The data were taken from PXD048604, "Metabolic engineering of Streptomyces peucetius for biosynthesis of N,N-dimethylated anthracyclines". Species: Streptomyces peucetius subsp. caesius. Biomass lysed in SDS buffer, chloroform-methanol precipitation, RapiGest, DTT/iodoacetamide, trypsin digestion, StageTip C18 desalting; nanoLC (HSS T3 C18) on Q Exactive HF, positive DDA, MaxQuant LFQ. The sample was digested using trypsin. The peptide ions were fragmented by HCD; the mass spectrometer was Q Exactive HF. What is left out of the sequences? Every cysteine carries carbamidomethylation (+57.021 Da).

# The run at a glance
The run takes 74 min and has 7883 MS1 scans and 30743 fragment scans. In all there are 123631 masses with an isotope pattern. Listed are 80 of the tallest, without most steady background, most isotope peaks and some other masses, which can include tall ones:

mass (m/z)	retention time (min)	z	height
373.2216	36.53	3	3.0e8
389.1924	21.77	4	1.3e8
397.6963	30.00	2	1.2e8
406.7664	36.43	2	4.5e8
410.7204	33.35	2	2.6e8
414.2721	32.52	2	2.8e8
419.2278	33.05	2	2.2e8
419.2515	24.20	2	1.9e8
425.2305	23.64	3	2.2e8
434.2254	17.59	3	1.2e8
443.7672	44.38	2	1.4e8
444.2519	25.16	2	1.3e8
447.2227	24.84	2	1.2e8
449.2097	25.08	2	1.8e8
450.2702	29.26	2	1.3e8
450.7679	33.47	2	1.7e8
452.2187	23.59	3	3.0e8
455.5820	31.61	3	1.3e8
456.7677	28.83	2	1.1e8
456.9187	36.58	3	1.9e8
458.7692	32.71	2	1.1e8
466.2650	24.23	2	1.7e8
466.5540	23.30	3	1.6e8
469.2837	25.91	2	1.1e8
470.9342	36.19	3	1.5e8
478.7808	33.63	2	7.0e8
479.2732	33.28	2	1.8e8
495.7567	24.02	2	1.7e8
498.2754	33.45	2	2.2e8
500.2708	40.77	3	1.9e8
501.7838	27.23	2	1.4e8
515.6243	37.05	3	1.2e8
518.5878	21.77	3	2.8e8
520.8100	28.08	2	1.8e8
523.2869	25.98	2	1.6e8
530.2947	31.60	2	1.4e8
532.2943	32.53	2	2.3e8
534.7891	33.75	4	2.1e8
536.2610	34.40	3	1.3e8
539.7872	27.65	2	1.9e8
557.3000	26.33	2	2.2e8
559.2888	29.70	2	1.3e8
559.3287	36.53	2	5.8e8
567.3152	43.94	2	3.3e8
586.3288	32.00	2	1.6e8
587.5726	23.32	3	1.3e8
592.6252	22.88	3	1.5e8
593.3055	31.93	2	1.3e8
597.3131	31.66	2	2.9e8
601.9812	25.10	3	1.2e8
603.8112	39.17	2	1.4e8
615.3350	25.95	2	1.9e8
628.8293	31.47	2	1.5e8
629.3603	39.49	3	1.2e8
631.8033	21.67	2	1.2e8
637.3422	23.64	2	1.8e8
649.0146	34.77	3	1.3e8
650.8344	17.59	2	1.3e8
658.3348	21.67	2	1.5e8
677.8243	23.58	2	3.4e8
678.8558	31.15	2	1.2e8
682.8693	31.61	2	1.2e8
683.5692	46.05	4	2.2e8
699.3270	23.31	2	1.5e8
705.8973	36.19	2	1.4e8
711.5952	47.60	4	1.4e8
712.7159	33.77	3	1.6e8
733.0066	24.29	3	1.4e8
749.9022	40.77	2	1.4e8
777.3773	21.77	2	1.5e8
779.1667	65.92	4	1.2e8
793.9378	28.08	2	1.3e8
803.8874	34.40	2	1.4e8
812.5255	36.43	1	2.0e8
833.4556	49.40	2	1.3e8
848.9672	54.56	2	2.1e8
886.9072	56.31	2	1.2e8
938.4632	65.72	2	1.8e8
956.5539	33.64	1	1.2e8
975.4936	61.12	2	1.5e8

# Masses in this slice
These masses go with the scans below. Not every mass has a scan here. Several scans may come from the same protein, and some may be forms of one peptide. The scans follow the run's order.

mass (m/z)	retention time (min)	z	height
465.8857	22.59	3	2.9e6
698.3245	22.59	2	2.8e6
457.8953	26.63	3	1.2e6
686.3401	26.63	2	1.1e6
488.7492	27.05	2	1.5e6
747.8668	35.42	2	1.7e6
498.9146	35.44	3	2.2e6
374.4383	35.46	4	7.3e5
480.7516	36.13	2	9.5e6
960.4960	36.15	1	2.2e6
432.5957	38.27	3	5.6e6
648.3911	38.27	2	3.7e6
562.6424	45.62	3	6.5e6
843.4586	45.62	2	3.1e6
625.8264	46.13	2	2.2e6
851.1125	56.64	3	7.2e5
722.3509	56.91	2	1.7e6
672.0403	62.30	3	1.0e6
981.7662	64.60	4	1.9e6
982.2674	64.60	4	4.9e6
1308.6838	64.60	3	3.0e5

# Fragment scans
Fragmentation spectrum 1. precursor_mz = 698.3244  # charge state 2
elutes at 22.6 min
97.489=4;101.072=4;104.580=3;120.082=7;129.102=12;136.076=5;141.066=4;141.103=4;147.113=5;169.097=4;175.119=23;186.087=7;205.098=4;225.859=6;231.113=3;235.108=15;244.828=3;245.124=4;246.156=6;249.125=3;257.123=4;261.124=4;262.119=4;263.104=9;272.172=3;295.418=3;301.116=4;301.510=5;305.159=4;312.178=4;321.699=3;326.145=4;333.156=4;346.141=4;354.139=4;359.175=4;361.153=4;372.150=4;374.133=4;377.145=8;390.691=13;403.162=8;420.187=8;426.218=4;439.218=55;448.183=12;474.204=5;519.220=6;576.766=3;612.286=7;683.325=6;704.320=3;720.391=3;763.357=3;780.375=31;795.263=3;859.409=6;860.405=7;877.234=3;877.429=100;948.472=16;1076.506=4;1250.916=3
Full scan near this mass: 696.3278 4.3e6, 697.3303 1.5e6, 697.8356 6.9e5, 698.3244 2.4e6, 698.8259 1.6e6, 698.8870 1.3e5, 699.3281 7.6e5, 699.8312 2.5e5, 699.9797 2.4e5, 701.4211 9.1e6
Sequence: DFGGAAPPAGENHR
Reliability: 99%
Marked peaks:
  120.082 imm F
  141.103 int AP-CO
  169.097 int AP
  175.119 y1
  186.087 int GGA
  205.098 int FG
  235.108 a2
  257.123 int GGAA
  262.119 int FGG
  263.104 b2
  301.116 int GEN
  312.178 y2
  333.156 int FGGA
  372.150 int AGEN
  377.145 b4
  390.691 y7++
  420.187 a5
  426.218 y3
  439.218 y8++
  448.183 b5
  519.220 b6
  612.286 y5
  683.325 y6
  780.375 y7
  860.405 y8-NH3
  877.429 y8
  948.472 y9

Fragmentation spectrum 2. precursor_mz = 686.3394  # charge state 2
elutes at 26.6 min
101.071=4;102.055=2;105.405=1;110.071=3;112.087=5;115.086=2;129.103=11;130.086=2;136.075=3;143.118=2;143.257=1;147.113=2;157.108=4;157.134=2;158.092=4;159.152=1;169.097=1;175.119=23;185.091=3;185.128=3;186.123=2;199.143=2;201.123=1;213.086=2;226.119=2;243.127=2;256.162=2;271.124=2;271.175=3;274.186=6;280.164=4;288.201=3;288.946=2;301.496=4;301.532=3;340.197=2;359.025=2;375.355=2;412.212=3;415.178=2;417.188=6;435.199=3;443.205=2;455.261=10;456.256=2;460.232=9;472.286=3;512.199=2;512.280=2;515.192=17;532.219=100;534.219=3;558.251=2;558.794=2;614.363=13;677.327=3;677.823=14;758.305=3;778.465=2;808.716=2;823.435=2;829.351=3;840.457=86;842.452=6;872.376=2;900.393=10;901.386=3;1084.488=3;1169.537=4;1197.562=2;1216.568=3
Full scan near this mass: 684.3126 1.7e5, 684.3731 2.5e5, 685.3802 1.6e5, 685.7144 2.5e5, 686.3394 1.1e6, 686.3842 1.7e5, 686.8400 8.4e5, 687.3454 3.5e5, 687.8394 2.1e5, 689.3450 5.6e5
Sequence: RMEDPEAAPSIR
Reliability: 99%
Marked peaks:
  102.055 imm E
  112.087 imm R-NH3
  157.108 y1-H2O
  158.092 y1-NH3
  169.097 int AP
  175.119 y1
  185.091 int PS
  201.123 int SI
  213.086 int DP
  271.124 b2-NH3
  271.175 y2-NH3
  288.201 y2
  412.212 y8-NH3++
  415.178 b7++
  417.188 b3
  455.261 y4-NH3
  472.286 y4
  515.192 b4-NH3
  532.219 b4
  534.219 b10-NH3++
  614.363 y6
  677.327 p-H2O++
  677.823 p-NH3++
  758.305 b6
  823.435 y8-NH3
  829.351 b7
  840.457 y8
  900.393 b8
  1084.488 b10
  1197.562 b11

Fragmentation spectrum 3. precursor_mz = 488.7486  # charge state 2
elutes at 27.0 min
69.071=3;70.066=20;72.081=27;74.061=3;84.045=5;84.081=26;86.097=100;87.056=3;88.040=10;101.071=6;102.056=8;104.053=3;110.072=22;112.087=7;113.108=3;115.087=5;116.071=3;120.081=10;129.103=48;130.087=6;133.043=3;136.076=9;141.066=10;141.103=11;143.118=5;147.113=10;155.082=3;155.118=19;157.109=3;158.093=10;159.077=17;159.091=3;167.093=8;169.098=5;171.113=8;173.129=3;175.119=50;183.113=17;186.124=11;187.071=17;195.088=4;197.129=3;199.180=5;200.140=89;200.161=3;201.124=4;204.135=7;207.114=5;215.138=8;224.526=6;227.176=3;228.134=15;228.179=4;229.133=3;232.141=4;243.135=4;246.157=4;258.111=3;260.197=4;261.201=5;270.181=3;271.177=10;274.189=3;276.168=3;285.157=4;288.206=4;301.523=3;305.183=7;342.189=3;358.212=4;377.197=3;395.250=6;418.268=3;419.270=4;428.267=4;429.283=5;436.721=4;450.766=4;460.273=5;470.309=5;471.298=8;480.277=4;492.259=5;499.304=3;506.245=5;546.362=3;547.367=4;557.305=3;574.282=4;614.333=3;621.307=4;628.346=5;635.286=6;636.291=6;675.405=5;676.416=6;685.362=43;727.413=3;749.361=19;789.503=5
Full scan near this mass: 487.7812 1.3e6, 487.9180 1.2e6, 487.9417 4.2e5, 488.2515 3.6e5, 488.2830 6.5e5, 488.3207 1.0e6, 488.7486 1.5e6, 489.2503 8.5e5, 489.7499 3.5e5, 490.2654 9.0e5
Sequence: NIGAEIM(ox)GR
Reliability: 98%
Marked peaks:
  84.045 imm E-H2O
  86.097 imm L/I
  87.056 a1
  102.056 imm E
  104.053 imm M
  112.087 imm R-NH3
  157.109 y1-H2O
  158.093 y1-NH3
  175.119 y1
  200.140 a2
  228.134 b2
  232.141 y2
  258.111 int GAE
  285.157 b3
  492.259 y4
  557.305 y5-CH4SO
  621.307 y5
  628.346 y6-CH4SO
  685.362 y7-CH4SO
  749.361 y7
Apparently also in the isolation window: GELEKLTGK, charge 2, m/z 487.78; its peaks: y1 147.113, b2 187.071, y2 204.135, y3 305.183, y4 418.268, y5 546.362, y6 675.405

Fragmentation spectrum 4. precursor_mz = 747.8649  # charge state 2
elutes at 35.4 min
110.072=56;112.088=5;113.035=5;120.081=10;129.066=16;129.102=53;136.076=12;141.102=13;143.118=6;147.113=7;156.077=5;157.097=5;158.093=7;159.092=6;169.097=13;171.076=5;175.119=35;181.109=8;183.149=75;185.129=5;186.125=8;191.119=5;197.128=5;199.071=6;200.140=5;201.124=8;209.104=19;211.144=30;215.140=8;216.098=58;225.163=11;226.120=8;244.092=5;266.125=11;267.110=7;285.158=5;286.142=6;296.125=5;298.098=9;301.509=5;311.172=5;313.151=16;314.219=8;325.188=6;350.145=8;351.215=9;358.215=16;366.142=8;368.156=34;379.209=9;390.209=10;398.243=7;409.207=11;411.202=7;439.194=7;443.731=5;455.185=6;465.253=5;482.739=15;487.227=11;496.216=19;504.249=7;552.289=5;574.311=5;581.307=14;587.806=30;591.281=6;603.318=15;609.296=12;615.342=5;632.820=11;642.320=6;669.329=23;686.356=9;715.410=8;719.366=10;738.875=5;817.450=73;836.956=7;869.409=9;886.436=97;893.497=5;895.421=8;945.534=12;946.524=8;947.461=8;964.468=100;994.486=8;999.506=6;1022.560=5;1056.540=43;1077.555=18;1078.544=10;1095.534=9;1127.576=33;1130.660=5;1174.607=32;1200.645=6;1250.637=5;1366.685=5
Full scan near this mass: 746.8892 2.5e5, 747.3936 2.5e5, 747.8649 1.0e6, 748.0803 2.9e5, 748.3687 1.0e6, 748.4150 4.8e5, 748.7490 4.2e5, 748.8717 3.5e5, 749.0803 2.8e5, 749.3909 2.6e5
Sequence: TEHAGLPFGIHCR
Reliability: 90%
Protein: Aminopeptidase N (pepN, A0ABY6I3Z2)
Marked peaks:
  110.072 imm H
  112.088 imm R-NH3
  120.081 imm F
  158.093 y1-NH3
  175.119 y1
  266.125 int HAG
  350.145 b3-H2O
  358.215 int LPF
  368.156 b3
  379.209 int HAGL
  411.202 a4
  439.194 b4
  455.185 y3-NH3
  496.216 b5
  552.289 int PFGIH
  581.307 a6
  591.281 b6-H2O
  609.296 b6
  632.820 y11++
  642.320 y5
  869.409 y7-NH3
  886.436 y7
  999.506 y8
  1056.540 y9
  1127.576 y10

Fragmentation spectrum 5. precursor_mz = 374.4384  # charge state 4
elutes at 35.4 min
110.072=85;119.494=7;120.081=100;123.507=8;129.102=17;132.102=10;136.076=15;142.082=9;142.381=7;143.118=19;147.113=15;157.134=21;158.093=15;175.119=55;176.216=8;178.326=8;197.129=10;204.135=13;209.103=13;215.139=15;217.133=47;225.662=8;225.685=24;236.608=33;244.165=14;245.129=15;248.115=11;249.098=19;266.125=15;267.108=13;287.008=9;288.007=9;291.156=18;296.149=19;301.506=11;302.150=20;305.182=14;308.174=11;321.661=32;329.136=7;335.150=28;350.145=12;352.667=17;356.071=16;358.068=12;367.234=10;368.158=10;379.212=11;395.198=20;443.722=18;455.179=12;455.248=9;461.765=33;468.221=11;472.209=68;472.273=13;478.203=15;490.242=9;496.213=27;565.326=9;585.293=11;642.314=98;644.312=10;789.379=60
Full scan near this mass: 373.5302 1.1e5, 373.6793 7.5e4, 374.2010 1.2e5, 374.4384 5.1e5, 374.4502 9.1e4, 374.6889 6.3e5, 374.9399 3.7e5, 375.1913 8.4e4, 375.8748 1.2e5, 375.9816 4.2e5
The same neutral mass as scan 4, at another charge and at about the same time. Recurring here: that scan's b3, b5, y1 and y5.
Sequence: TEHAGLPFGIHCR
Reliability: 99%
Protein: Aminopeptidase N (pepN, A0ABY6I3Z2)
Marked peaks:
  110.072 imm H
  120.081 imm F
  158.093 y1-NH3
  175.119 y1
  209.103 int HA
  217.133 int PF-CO
  236.608 y3++
  245.129 int PF
  249.098 int EH-H2O
  266.125 int HAG
  267.108 int EH
  296.149 y7+++
  302.150 int PFG
  308.174 int GIH
  321.661 y5++
  335.150 y2
  350.145 b3-H2O
  368.158 b3
  379.212 int HAGL
  395.198 y6++
  443.722 y7++
  455.179 y3-NH3
  468.221 a5
  472.209 y3
  478.203 b5-H2O
  496.213 b5
  585.293 y4
  642.314 y5
  789.379 y6

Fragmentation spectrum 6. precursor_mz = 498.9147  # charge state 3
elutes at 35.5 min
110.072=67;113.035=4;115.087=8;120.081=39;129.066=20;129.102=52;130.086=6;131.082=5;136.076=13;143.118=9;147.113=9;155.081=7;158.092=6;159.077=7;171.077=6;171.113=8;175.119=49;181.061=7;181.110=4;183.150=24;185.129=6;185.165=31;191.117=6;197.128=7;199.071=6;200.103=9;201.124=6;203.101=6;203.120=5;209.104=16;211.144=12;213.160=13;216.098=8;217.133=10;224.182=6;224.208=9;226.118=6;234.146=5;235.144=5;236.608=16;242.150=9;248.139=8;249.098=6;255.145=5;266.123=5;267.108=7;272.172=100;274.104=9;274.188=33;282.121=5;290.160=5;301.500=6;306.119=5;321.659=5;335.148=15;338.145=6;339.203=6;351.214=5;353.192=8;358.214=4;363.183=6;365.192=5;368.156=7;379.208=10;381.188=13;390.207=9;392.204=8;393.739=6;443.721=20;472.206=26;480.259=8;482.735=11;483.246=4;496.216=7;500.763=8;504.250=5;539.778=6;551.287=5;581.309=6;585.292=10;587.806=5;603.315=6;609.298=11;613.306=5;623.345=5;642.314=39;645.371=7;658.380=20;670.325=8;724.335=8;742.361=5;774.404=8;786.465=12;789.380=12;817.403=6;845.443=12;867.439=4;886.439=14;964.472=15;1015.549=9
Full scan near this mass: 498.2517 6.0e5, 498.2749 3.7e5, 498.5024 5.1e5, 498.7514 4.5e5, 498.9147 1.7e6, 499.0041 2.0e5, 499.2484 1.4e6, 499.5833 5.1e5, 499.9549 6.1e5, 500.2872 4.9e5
Same neutral mass as scan 5, in a different charge state and at about the same time. Recurring here: scan 5's y2, y3, y3++, y4, y5, y5++, y6 and y7++.
Sequence: TEHAGLPFGIHCR
Reliability: 99%
Protein: Aminopeptidase N (pepN, A0ABY6I3Z2)
Marked peaks:
  110.072 imm H
  120.081 imm F
  158.092 y1-NH3
  175.119 y1
  203.101 a2
  236.608 y3++
  242.150 int AGL
  266.123 int HAG
  321.659 y5++
  335.148 y2
  338.145 int EHA
  339.203 int AGLP
  358.214 int LPF
  368.156 b3
  379.208 int HAGL
  443.721 y7++
  472.206 y3
  496.216 b5
  585.292 y4
  609.298 b6
  642.314 y5
  789.380 y6
  886.439 y7

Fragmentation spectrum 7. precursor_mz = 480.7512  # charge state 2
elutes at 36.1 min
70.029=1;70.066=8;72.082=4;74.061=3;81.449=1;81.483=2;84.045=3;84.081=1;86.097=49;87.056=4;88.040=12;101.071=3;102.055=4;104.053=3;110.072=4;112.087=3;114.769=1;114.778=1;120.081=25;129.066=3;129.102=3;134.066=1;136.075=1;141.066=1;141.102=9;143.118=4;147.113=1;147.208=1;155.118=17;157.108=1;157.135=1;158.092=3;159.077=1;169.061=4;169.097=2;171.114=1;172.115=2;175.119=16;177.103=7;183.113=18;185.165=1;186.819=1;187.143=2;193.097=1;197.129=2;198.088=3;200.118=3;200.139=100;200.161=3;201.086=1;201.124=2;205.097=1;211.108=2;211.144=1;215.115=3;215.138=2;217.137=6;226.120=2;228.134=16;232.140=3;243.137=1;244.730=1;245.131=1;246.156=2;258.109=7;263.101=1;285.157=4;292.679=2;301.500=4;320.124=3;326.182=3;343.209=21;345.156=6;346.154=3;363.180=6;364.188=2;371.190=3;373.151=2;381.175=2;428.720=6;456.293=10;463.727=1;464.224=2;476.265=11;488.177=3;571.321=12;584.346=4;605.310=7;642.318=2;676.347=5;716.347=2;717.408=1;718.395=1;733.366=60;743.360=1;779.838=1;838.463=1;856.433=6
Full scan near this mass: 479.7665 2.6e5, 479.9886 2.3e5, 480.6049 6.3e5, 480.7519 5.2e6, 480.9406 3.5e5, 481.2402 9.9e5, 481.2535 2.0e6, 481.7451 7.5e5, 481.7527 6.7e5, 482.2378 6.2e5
Relative to scan 3, this peptide measures about 15.99 Da lighter. Recurring here: that scan's b2, b3, y1 and y2. Shifted by that mass: scan 3's y4 to 476.265, y5 to 605.310, y7 to 733.366.
Sequence: NIGAEIMGR
Reliability: 99%
Marked peaks:
  84.045 imm E-H2O
  86.097 imm L/I
  87.056 a1
  101.071 int GA-CO
  102.055 imm E
  104.053 imm M
  112.087 imm R-NH3
  129.066 int GA
  143.118 int IG-CO
  157.108 y1-H2O
  158.092 y1-NH3
  171.114 int IG
  175.119 y1
  200.139 a2
  201.086 int AE
  211.108 b2-NH3
  215.115 y2-NH3
  217.137 int IM-CO
  228.134 b2
  232.140 y2
  245.131 int IM
  258.109 int GAE
  285.157 b3
  346.154 y3-NH3
  363.180 y3
  371.190 int IGAE
  476.265 y4
  605.310 y5
  676.347 y6
  733.366 y7

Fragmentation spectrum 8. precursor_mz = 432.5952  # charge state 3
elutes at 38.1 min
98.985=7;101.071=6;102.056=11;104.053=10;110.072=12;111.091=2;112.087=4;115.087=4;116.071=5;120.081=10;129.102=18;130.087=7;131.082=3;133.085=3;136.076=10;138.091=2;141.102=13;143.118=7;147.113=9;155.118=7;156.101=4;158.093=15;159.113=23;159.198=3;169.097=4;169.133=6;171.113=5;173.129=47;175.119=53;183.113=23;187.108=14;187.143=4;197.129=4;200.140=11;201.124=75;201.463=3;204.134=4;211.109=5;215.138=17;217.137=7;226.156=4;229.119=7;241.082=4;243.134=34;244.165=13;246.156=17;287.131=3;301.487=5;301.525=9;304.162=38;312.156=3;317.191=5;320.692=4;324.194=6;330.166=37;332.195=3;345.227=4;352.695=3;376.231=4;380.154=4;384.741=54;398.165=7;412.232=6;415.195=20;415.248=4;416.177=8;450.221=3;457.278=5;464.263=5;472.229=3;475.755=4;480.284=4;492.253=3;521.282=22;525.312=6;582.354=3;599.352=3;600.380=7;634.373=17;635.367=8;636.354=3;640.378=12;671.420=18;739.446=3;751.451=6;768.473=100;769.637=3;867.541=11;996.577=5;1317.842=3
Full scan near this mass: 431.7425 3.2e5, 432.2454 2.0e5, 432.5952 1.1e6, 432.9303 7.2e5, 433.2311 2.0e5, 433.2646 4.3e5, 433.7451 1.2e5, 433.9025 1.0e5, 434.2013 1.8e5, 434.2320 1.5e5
Sequence: VSLEVPASRLPK
Reliability: 99%
Marked peaks:
  102.056 imm E
  112.087 imm R-NH3
  129.102 y1-H2O
  130.087 y1-NH3
  147.113 y1
  159.113 a2
  169.097 b2-H2O
  187.108 b2
  226.156 y2-H2O
  244.165 y2
  312.156 int SLE-H2O
  330.166 int SLE
  376.231 y7-NH3++
  384.741 y7++
  412.232 int PASR
  525.312 int PASRL
  600.380 y5
  671.420 y6
  751.451 y7-NH3
  768.473 y7
  867.541 y8
  996.577 y9

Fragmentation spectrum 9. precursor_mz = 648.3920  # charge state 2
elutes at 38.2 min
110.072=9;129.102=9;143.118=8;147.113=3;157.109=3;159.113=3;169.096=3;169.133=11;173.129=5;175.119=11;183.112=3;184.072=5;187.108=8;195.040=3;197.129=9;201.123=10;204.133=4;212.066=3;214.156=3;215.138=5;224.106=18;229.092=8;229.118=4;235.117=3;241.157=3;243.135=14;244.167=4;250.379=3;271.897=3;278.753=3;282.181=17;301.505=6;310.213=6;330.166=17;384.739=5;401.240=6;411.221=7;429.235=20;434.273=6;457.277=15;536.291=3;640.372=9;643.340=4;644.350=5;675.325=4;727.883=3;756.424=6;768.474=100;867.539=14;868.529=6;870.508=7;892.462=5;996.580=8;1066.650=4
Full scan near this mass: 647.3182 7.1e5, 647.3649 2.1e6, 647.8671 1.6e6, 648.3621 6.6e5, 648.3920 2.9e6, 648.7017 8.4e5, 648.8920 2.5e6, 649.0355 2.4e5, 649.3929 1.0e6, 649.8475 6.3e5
Same neutral mass as scan 8, at another charge and at about the same time. The peaks in common include scan 8's b2, y1, y2, y7, y7++, y8 and y9.
Sequence: VSLEVPASRLPK
Reliability: 99%
Marked peaks:
  129.102 y1-H2O
  147.113 y1
  159.113 a2
  169.096 b2-H2O
  169.133 int VP-CO
  173.129 int SL-CO
  183.112 int SL-H2O
  187.108 b2
  197.129 int VP
  201.123 int SL
  215.138 int LE-CO
  229.118 int EV
  243.135 int LE
  244.167 y2
  282.181 b3-H2O
  330.166 int SLE
  384.739 y7++
  401.240 a4
  411.221 b4-H2O
  429.235 b4
  434.273 y8++
  768.474 y7
  867.539 y8
  996.580 y9

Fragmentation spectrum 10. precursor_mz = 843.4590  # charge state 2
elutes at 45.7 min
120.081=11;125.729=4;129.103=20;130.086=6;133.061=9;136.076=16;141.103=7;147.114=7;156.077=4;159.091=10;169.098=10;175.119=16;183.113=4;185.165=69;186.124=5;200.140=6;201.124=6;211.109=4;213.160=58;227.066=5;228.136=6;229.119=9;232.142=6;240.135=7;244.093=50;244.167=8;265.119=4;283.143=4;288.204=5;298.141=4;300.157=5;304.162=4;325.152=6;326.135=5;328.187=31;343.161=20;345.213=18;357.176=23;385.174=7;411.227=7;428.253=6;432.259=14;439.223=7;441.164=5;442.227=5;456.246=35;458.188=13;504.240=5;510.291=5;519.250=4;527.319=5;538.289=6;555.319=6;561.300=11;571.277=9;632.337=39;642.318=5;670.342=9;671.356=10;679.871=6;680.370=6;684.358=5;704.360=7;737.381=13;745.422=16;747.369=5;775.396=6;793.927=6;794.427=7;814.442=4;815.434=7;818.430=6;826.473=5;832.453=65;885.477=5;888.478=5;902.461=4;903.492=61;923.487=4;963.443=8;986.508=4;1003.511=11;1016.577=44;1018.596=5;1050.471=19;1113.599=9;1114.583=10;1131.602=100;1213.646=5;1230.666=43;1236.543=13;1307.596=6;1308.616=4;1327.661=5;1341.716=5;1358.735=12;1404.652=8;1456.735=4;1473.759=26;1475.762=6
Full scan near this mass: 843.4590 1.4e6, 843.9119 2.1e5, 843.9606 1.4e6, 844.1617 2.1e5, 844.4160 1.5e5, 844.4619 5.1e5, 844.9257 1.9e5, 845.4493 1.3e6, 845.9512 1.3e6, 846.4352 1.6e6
Sequence: VLDQVDLASIAEREK
Reliability: 99%
Marked peaks:
  129.103 y1-H2O
  130.086 y1-NH3
  147.114 y1
  183.113 int SI-H2O
  185.165 a2
  200.140 int QV-CO
  201.124 int SI
  213.160 b2
  228.136 int QV
  229.119 int LD
  244.093 int DQ
  300.157 int DLA
  328.187 b3
  343.161 int DQV
  357.176 int LDQ
  428.253 a4
  432.259 y3
  439.223 b4-NH3
  456.246 b4
  458.188 int DQVD
  527.319 a5
  538.289 b5-NH3
  555.319 b5
  561.300 y4
  632.337 y5
  670.342 b6
  671.356 y12-NH3++
  679.871 y12++
  680.370 y12++ isotope
  737.381 y13++
  745.422 y6
  793.927 y14++
  794.427 y14++ isotope
  814.442 y7-H2O
  815.434 y7-NH3
  832.453 y7
  885.477 y8-H2O
  903.492 y8
  923.487 b9-H2O
  1016.577 y9
  1113.599 y10-H2O
  1114.583 y10-NH3
  1131.602 y10
  1213.646 y11-NH3
  1230.666 y11
  1341.716 y12-NH3
  1358.735 y12
  1456.735 y13-NH3
  1473.759 y13
Apparently also in the isolation window: VLAPAWSTDDISAEGR, charge 2, m/z 844.42; its peaks: y1 175.119, y2 232.142, y5 519.250, y7 747.369, y9 963.443, y10 1050.471, y11 1236.543, y12 1307.596, b13 1327.661

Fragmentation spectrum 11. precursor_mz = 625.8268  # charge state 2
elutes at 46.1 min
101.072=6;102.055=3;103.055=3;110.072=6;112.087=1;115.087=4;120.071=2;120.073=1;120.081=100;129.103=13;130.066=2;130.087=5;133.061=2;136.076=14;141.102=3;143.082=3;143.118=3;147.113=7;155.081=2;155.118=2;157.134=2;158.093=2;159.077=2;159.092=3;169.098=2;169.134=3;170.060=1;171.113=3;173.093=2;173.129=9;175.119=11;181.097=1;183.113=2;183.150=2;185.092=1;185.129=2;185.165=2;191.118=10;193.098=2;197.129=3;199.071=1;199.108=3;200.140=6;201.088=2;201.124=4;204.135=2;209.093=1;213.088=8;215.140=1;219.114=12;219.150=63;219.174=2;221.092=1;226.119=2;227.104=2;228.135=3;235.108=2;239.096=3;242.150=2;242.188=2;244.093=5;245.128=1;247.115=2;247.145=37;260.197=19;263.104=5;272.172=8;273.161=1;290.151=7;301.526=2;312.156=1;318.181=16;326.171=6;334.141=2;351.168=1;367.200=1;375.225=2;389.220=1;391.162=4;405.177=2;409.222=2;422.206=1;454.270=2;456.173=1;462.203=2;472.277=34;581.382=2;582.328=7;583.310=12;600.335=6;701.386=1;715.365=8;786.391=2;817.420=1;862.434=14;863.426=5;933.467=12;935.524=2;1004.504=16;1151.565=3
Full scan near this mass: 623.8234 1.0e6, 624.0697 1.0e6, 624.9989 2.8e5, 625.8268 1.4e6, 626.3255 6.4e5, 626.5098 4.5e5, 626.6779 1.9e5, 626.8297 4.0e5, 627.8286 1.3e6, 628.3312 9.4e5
Sequence: VFAAFDQPDLK
Reliability: 99%
Protein: Aminopeptidase N (pepN, A0ABY6I3Z2)
Marked peaks:
  101.072 imm Q
  115.087 int AA-CO
  120.081 imm F
  129.103 y1-H2O
  130.087 y1-NH3
  143.082 int AA
  147.113 y1
  185.092 int PD-CO
  191.118 int FA-CO
  213.088 int PD
  219.114 int FA
  219.150 a2
  226.119 int QP
  235.108 int FD-CO
  242.188 y2-H2O
  244.093 int DQ
  247.145 b2
  260.197 y2
  263.104 int FD
  290.151 int FAA
  318.181 b3
  326.171 int PDL
  334.141 int AFD
  375.225 y3
  389.220 b4
  391.162 int FDQ
  405.177 int AAFD
  454.270 y4-H2O
  456.173 int DQPD
  472.277 y4
  582.328 y5-H2O
  583.310 y5-NH3
  600.335 y5
  715.365 y6
  862.434 y7
  933.467 y8
  1004.504 y9
  1151.565 y10

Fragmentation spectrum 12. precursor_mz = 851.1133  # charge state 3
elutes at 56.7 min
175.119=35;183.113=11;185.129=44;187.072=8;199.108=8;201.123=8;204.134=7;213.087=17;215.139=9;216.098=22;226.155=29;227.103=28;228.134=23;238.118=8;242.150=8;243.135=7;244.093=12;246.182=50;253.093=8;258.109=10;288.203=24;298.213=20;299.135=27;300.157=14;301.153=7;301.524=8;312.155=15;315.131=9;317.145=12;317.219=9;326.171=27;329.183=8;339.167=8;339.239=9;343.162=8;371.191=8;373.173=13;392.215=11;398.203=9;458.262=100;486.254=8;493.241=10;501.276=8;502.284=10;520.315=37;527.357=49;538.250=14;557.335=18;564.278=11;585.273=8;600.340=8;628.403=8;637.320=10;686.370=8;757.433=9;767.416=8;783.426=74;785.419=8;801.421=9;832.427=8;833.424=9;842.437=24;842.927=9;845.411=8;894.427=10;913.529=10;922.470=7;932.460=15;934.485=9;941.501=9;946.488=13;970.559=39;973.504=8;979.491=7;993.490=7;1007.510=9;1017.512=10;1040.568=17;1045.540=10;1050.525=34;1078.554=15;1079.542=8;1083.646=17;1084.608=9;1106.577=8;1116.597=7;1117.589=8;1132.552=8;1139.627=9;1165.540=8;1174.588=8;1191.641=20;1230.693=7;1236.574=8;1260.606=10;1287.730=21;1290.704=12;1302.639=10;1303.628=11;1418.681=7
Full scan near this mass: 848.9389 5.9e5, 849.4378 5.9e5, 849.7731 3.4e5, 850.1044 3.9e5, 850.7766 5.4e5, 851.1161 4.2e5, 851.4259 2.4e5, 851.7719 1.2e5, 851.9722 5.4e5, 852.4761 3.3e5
Sequence: AILADAGLTHDLVGADAYPEVPDVK picked at isotope +1
Reliability: 99%
Protein: dITP/XTP pyrophosphatase (rdgB, A0ABY6I5Z1)
Marked peaks:
  185.129 b2
  228.134 int VGA
  242.150 int AGL
  244.093 int DAG
  246.182 y2
  258.109 int ADA
  298.213 b3
  300.157 int LAD
  312.155 int VPD
  315.131 int ADAG
  326.171 int PEV
  343.162 int VGAD
  371.191 int LADA
  392.215 y7++
  458.262 y4
  538.250 int PEVPD
  557.335 y5
  637.320 int PEVPDV
  686.370 y6
  783.426 y7
  946.488 y8
  1078.554 b11
  1132.552 y10
  1174.588 y23-H2O++
  1191.641 b12
  1260.606 y12
  1290.704 b13

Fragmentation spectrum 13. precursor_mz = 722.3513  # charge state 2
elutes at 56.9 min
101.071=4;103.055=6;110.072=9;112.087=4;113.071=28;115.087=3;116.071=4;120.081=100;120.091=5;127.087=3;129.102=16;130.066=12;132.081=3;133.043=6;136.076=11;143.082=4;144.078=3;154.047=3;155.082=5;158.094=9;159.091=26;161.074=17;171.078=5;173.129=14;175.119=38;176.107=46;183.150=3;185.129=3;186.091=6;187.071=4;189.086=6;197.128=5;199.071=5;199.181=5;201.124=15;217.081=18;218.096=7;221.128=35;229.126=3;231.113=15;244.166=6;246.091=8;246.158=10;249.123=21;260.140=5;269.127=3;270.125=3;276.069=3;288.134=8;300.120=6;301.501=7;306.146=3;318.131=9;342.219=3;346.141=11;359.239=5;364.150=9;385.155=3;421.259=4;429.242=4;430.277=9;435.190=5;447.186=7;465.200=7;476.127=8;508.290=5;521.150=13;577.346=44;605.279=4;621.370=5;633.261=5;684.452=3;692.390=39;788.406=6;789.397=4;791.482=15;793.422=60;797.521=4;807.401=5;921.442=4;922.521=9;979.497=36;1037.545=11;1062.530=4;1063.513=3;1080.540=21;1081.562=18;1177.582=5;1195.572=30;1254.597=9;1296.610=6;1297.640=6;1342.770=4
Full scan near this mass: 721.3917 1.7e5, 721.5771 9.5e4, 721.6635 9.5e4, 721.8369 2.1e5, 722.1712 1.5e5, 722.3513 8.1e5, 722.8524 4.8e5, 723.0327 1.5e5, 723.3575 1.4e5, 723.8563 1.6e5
Sequence: FTDTWTDFAIAR
Reliability: 99%
Protein: Aminopeptidase N (pepN, A0ABY6I3Z2)
Marked peaks:
  112.087 imm R-NH3
  120.081 imm F
  158.094 y1-NH3
  159.091 imm W
  175.119 y1
  185.129 int AI
  189.086 int TD-CO
  199.071 int TD-H2O
  217.081 int TD
  221.128 a2
  229.126 y2-NH3
  231.113 b2-H2O
  246.158 y2
  249.123 b2
  260.140 int TW-CO
  270.125 int TW-H2O
  288.134 int TW
  300.120 int TDT-H2O
  318.131 int TDT
  342.219 y3-NH3
  346.141 b3-H2O
  359.239 y3
  364.150 b3
  430.277 y4
  435.190 int TDFA
  447.186 b4-H2O
  465.200 b4
  577.346 y5
  633.261 b5-H2O
  793.422 y7
  979.497 y8
  1062.530 y9-H2O
  1063.513 y9-NH3
  1080.540 y9
  1195.572 y10
  1296.610 y11

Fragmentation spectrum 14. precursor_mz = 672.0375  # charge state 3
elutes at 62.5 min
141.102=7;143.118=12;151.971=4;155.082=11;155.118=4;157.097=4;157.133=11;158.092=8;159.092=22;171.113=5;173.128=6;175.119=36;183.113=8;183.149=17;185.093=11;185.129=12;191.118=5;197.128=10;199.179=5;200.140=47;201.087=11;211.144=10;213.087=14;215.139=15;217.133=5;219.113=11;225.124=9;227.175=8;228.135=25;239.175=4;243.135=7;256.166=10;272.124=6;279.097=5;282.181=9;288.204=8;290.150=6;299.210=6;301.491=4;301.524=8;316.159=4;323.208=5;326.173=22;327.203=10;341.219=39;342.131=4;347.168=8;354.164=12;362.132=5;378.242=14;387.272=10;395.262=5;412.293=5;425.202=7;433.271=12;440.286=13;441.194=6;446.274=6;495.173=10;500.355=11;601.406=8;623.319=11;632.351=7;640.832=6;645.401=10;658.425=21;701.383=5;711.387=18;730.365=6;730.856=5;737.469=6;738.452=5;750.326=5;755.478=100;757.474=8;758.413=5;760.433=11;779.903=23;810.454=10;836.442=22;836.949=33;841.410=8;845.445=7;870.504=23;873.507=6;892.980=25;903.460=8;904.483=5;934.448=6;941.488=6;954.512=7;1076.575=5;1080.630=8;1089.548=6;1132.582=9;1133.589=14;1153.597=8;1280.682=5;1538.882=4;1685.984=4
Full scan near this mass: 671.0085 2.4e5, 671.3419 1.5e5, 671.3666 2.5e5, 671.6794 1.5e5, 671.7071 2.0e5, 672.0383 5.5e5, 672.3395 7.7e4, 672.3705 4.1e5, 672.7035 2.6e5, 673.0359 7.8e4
Sequence: IAVGVYDTDPIDPGTLVLR
Reliability: 99%
Protein: Aminopeptidase N (pepN, A0ABY6I3Z2)
Marked peaks:
  157.133 a2
  158.092 y1-NH3
  175.119 y1
  185.129 b2
  228.135 int AVG
  256.166 int VGV
  288.204 y2
  323.208 b4-H2O
  326.173 int DPI
  327.203 int AVGV
  341.219 b4
  378.242 y7++
  387.272 y3
  412.293 a5
  440.286 b5
  495.173 int YDTD
  500.355 y4
  601.406 y5
  658.425 y6
  737.469 y7-H2O
  738.452 y7-NH3
  755.478 y7
  870.504 y8
  934.448 b9
  1080.630 y10

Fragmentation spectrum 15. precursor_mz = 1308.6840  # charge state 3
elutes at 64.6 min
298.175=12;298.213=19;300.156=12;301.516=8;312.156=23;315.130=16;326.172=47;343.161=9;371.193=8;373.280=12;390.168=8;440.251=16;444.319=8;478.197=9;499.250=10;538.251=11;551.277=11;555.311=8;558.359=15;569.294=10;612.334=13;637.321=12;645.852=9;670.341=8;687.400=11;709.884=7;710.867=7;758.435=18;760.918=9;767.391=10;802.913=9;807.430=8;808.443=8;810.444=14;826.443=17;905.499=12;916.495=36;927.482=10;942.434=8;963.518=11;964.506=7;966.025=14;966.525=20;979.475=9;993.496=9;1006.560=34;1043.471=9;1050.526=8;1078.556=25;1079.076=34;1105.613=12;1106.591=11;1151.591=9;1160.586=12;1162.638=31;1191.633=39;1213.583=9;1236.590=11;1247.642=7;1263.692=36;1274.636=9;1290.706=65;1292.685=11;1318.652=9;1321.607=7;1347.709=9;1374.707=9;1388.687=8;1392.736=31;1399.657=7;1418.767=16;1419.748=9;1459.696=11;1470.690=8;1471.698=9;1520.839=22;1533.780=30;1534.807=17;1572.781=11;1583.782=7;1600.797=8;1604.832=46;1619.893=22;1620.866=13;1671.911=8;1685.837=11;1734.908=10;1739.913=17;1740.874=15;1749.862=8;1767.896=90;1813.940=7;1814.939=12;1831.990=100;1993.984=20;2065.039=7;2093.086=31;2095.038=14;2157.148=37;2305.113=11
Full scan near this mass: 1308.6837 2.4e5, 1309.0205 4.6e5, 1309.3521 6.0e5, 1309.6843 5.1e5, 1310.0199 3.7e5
Sequence: AILADAGLTHDLVGADAYPEVPDVKETGVTFAENALLK
Reliability: 98%
Protein: dITP/XTP pyrophosphatase (rdgB, A0ABY6I5Z1)
Marked peaks:
  298.213 b3
  300.156 int LAD
  312.156 int VPD
  315.130 int AEN
  326.172 int PEV
  343.161 int VGAD
  371.193 int LADA
  373.280 y3
  390.168 int YPE
  440.251 int PDVK
  444.319 y4
  538.251 int PEVPD
  555.311 b6
  558.359 y5
  569.294 int PDVKE
  612.334 b7
  637.321 int PEVPDV
  645.852 b13++
  670.341 int PDVKET
  687.400 y6
  709.884 b15++
  758.435 y7
  760.918 y14++
  767.391 b16++
  802.913 b17++
  808.443 b9-H2O
  810.444 y15++
  905.499 y8
  916.495 y17++
  963.518 b10
  966.025 y18++
  966.525 y18++ isotope
  1006.560 y9
  1078.556 b11
  1079.076 y20++
  1105.613 y10
  1151.591 y21-H2O++
  1160.586 y21++
  1162.638 y11
  1191.633 b12
  1263.692 y12
  1290.706 b13
  1347.709 b14
  1374.707 y13-H2O
  1392.736 y13
  1418.767 b15
  1520.839 y14
  1533.780 b16
  1583.782 b31++
  1604.832 b17
  1619.893 y15
  1734.908 y16
  1740.874 b34++
  1749.862 b18-H2O
  1767.896 b18
  1813.940 y35++
  1814.939 y17-NH3
  1831.990 y17
  1993.984 b20
  2093.086 b21
  2157.148 y20
  2305.113 b23

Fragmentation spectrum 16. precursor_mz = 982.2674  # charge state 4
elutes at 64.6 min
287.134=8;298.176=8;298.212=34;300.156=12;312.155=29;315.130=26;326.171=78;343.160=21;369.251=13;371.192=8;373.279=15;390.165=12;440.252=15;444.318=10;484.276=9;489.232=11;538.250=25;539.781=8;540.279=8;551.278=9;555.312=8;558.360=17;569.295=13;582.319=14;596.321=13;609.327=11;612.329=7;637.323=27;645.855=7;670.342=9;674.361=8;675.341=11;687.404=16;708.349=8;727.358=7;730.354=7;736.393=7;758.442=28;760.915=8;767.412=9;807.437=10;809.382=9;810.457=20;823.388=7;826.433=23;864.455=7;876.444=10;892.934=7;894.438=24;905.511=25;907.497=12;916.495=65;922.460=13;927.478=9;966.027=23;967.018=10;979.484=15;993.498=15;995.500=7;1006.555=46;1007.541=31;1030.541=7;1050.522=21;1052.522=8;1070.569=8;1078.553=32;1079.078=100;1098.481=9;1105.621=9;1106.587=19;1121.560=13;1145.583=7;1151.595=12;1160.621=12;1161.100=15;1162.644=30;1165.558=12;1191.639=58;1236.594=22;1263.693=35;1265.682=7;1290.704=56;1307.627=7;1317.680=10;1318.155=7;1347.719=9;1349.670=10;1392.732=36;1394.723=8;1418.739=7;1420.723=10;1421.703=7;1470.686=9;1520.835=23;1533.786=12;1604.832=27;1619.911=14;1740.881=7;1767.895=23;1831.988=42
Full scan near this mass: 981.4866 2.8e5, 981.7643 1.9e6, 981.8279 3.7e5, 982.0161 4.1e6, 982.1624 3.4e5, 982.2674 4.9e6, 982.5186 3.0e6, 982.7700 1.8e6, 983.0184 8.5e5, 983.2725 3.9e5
Sequence: AILADAGLTHDLVGADAYPEVPDVKETGVTFAENALLK picked at isotope +2
Reliability: 99%
Protein: dITP/XTP pyrophosphatase (rdgB, A0ABY6I5Z1)
Marked peaks:
  298.212 b3
  300.156 int LAD
  312.155 int VPD
  315.130 int AEN
  326.171 int PEV
  343.160 int VGAD
  369.251 b4
  371.192 int LADA
  373.279 y3
  390.165 int YPE
  440.252 int PDVK
  444.318 y4
  484.276 b5
  489.232 int YPEV
  538.250 int PEVPD
  539.781 b11++
  540.279 b11++ isotope
  555.312 b6
  558.360 y5
  569.295 int PDVKE
  596.321 b12++
  612.329 b7
  637.323 int PEVPDV
  645.855 b13++
  670.342 int PDVKET
  674.361 b14++
  687.404 y6
  758.442 y7
  760.915 y14++
  767.412 b16++
  810.457 y15++
  905.511 y8
  907.497 y17-H2O++
  916.495 y17++
  966.027 y18++
  1006.555 y9
  1030.541 y19++
  1070.569 y20-NH3++
  1078.553 b11
  1079.078 y20++
  1105.621 y10
  1151.595 y21-H2O++
  1160.621 y21++
  1162.644 y11
  1191.639 b12
  1263.693 y12
  1290.704 b13
  1317.680 y25++
  1347.719 b14
  1392.732 y13
  1418.739 b15
  1520.835 y14
  1533.786 b16
  1604.832 b17
  1619.911 y15
  1740.881 b34++
  1767.895 b18
  1831.988 y17

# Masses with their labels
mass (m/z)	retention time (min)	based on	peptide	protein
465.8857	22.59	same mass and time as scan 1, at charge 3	DFGGAAPPAGENHR	-
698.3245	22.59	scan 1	DFGGAAPPAGENHR	-
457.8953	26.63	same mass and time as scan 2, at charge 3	RMEDPEAAPSIR	-
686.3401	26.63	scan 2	RMEDPEAAPSIR	-
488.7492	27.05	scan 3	NIGAEIM(ox)GR	-
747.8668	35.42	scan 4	TEHAGLPFGIHCR	pepN
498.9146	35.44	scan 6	TEHAGLPFGIHCR	pepN
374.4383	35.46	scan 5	TEHAGLPFGIHCR	pepN
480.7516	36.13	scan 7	NIGAEIMGR	-
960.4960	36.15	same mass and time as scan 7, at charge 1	NIGAEIMGR	-
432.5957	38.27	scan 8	VSLEVPASRLPK	-
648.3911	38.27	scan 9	VSLEVPASRLPK	-
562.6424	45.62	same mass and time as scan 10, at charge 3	VLDQVDLASIAEREK	-
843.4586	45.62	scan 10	VLDQVDLASIAEREK	-
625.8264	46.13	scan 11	VFAAFDQPDLK	pepN
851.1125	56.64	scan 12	AILADAGLTHDLVGADAYPEVPDVK picked at isotope +1	rdgB
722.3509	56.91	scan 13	FTDTWTDFAIAR	pepN
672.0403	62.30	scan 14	IAVGVYDTDPIDPGTLVLR	pepN
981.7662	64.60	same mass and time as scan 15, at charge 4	AILADAGLTHDLVGADAYPEVPDVKETGVTFAENALLK	rdgB
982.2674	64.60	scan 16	AILADAGLTHDLVGADAYPEVPDVKETGVTFAENALLK picked at isotope +2	rdgB
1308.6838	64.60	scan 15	AILADAGLTHDLVGADAYPEVPDVKETGVTFAENALLK	rdgB

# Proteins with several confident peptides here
- Scans 4, 5, 6, 11, 13 and 14: 4 peptides of Aminopeptidase N (pepN, A0ABY6I3Z2). These scans cover residues 131-141, 195-207, 330-341 and 472-490 of its 830 residues.
- Scans 12, 15 and 16: 2 peptides of dITP/XTP pyrophosphatase (rdgB, A0ABY6I5Z1). These scans cover residues 19-56 of its 200 residues.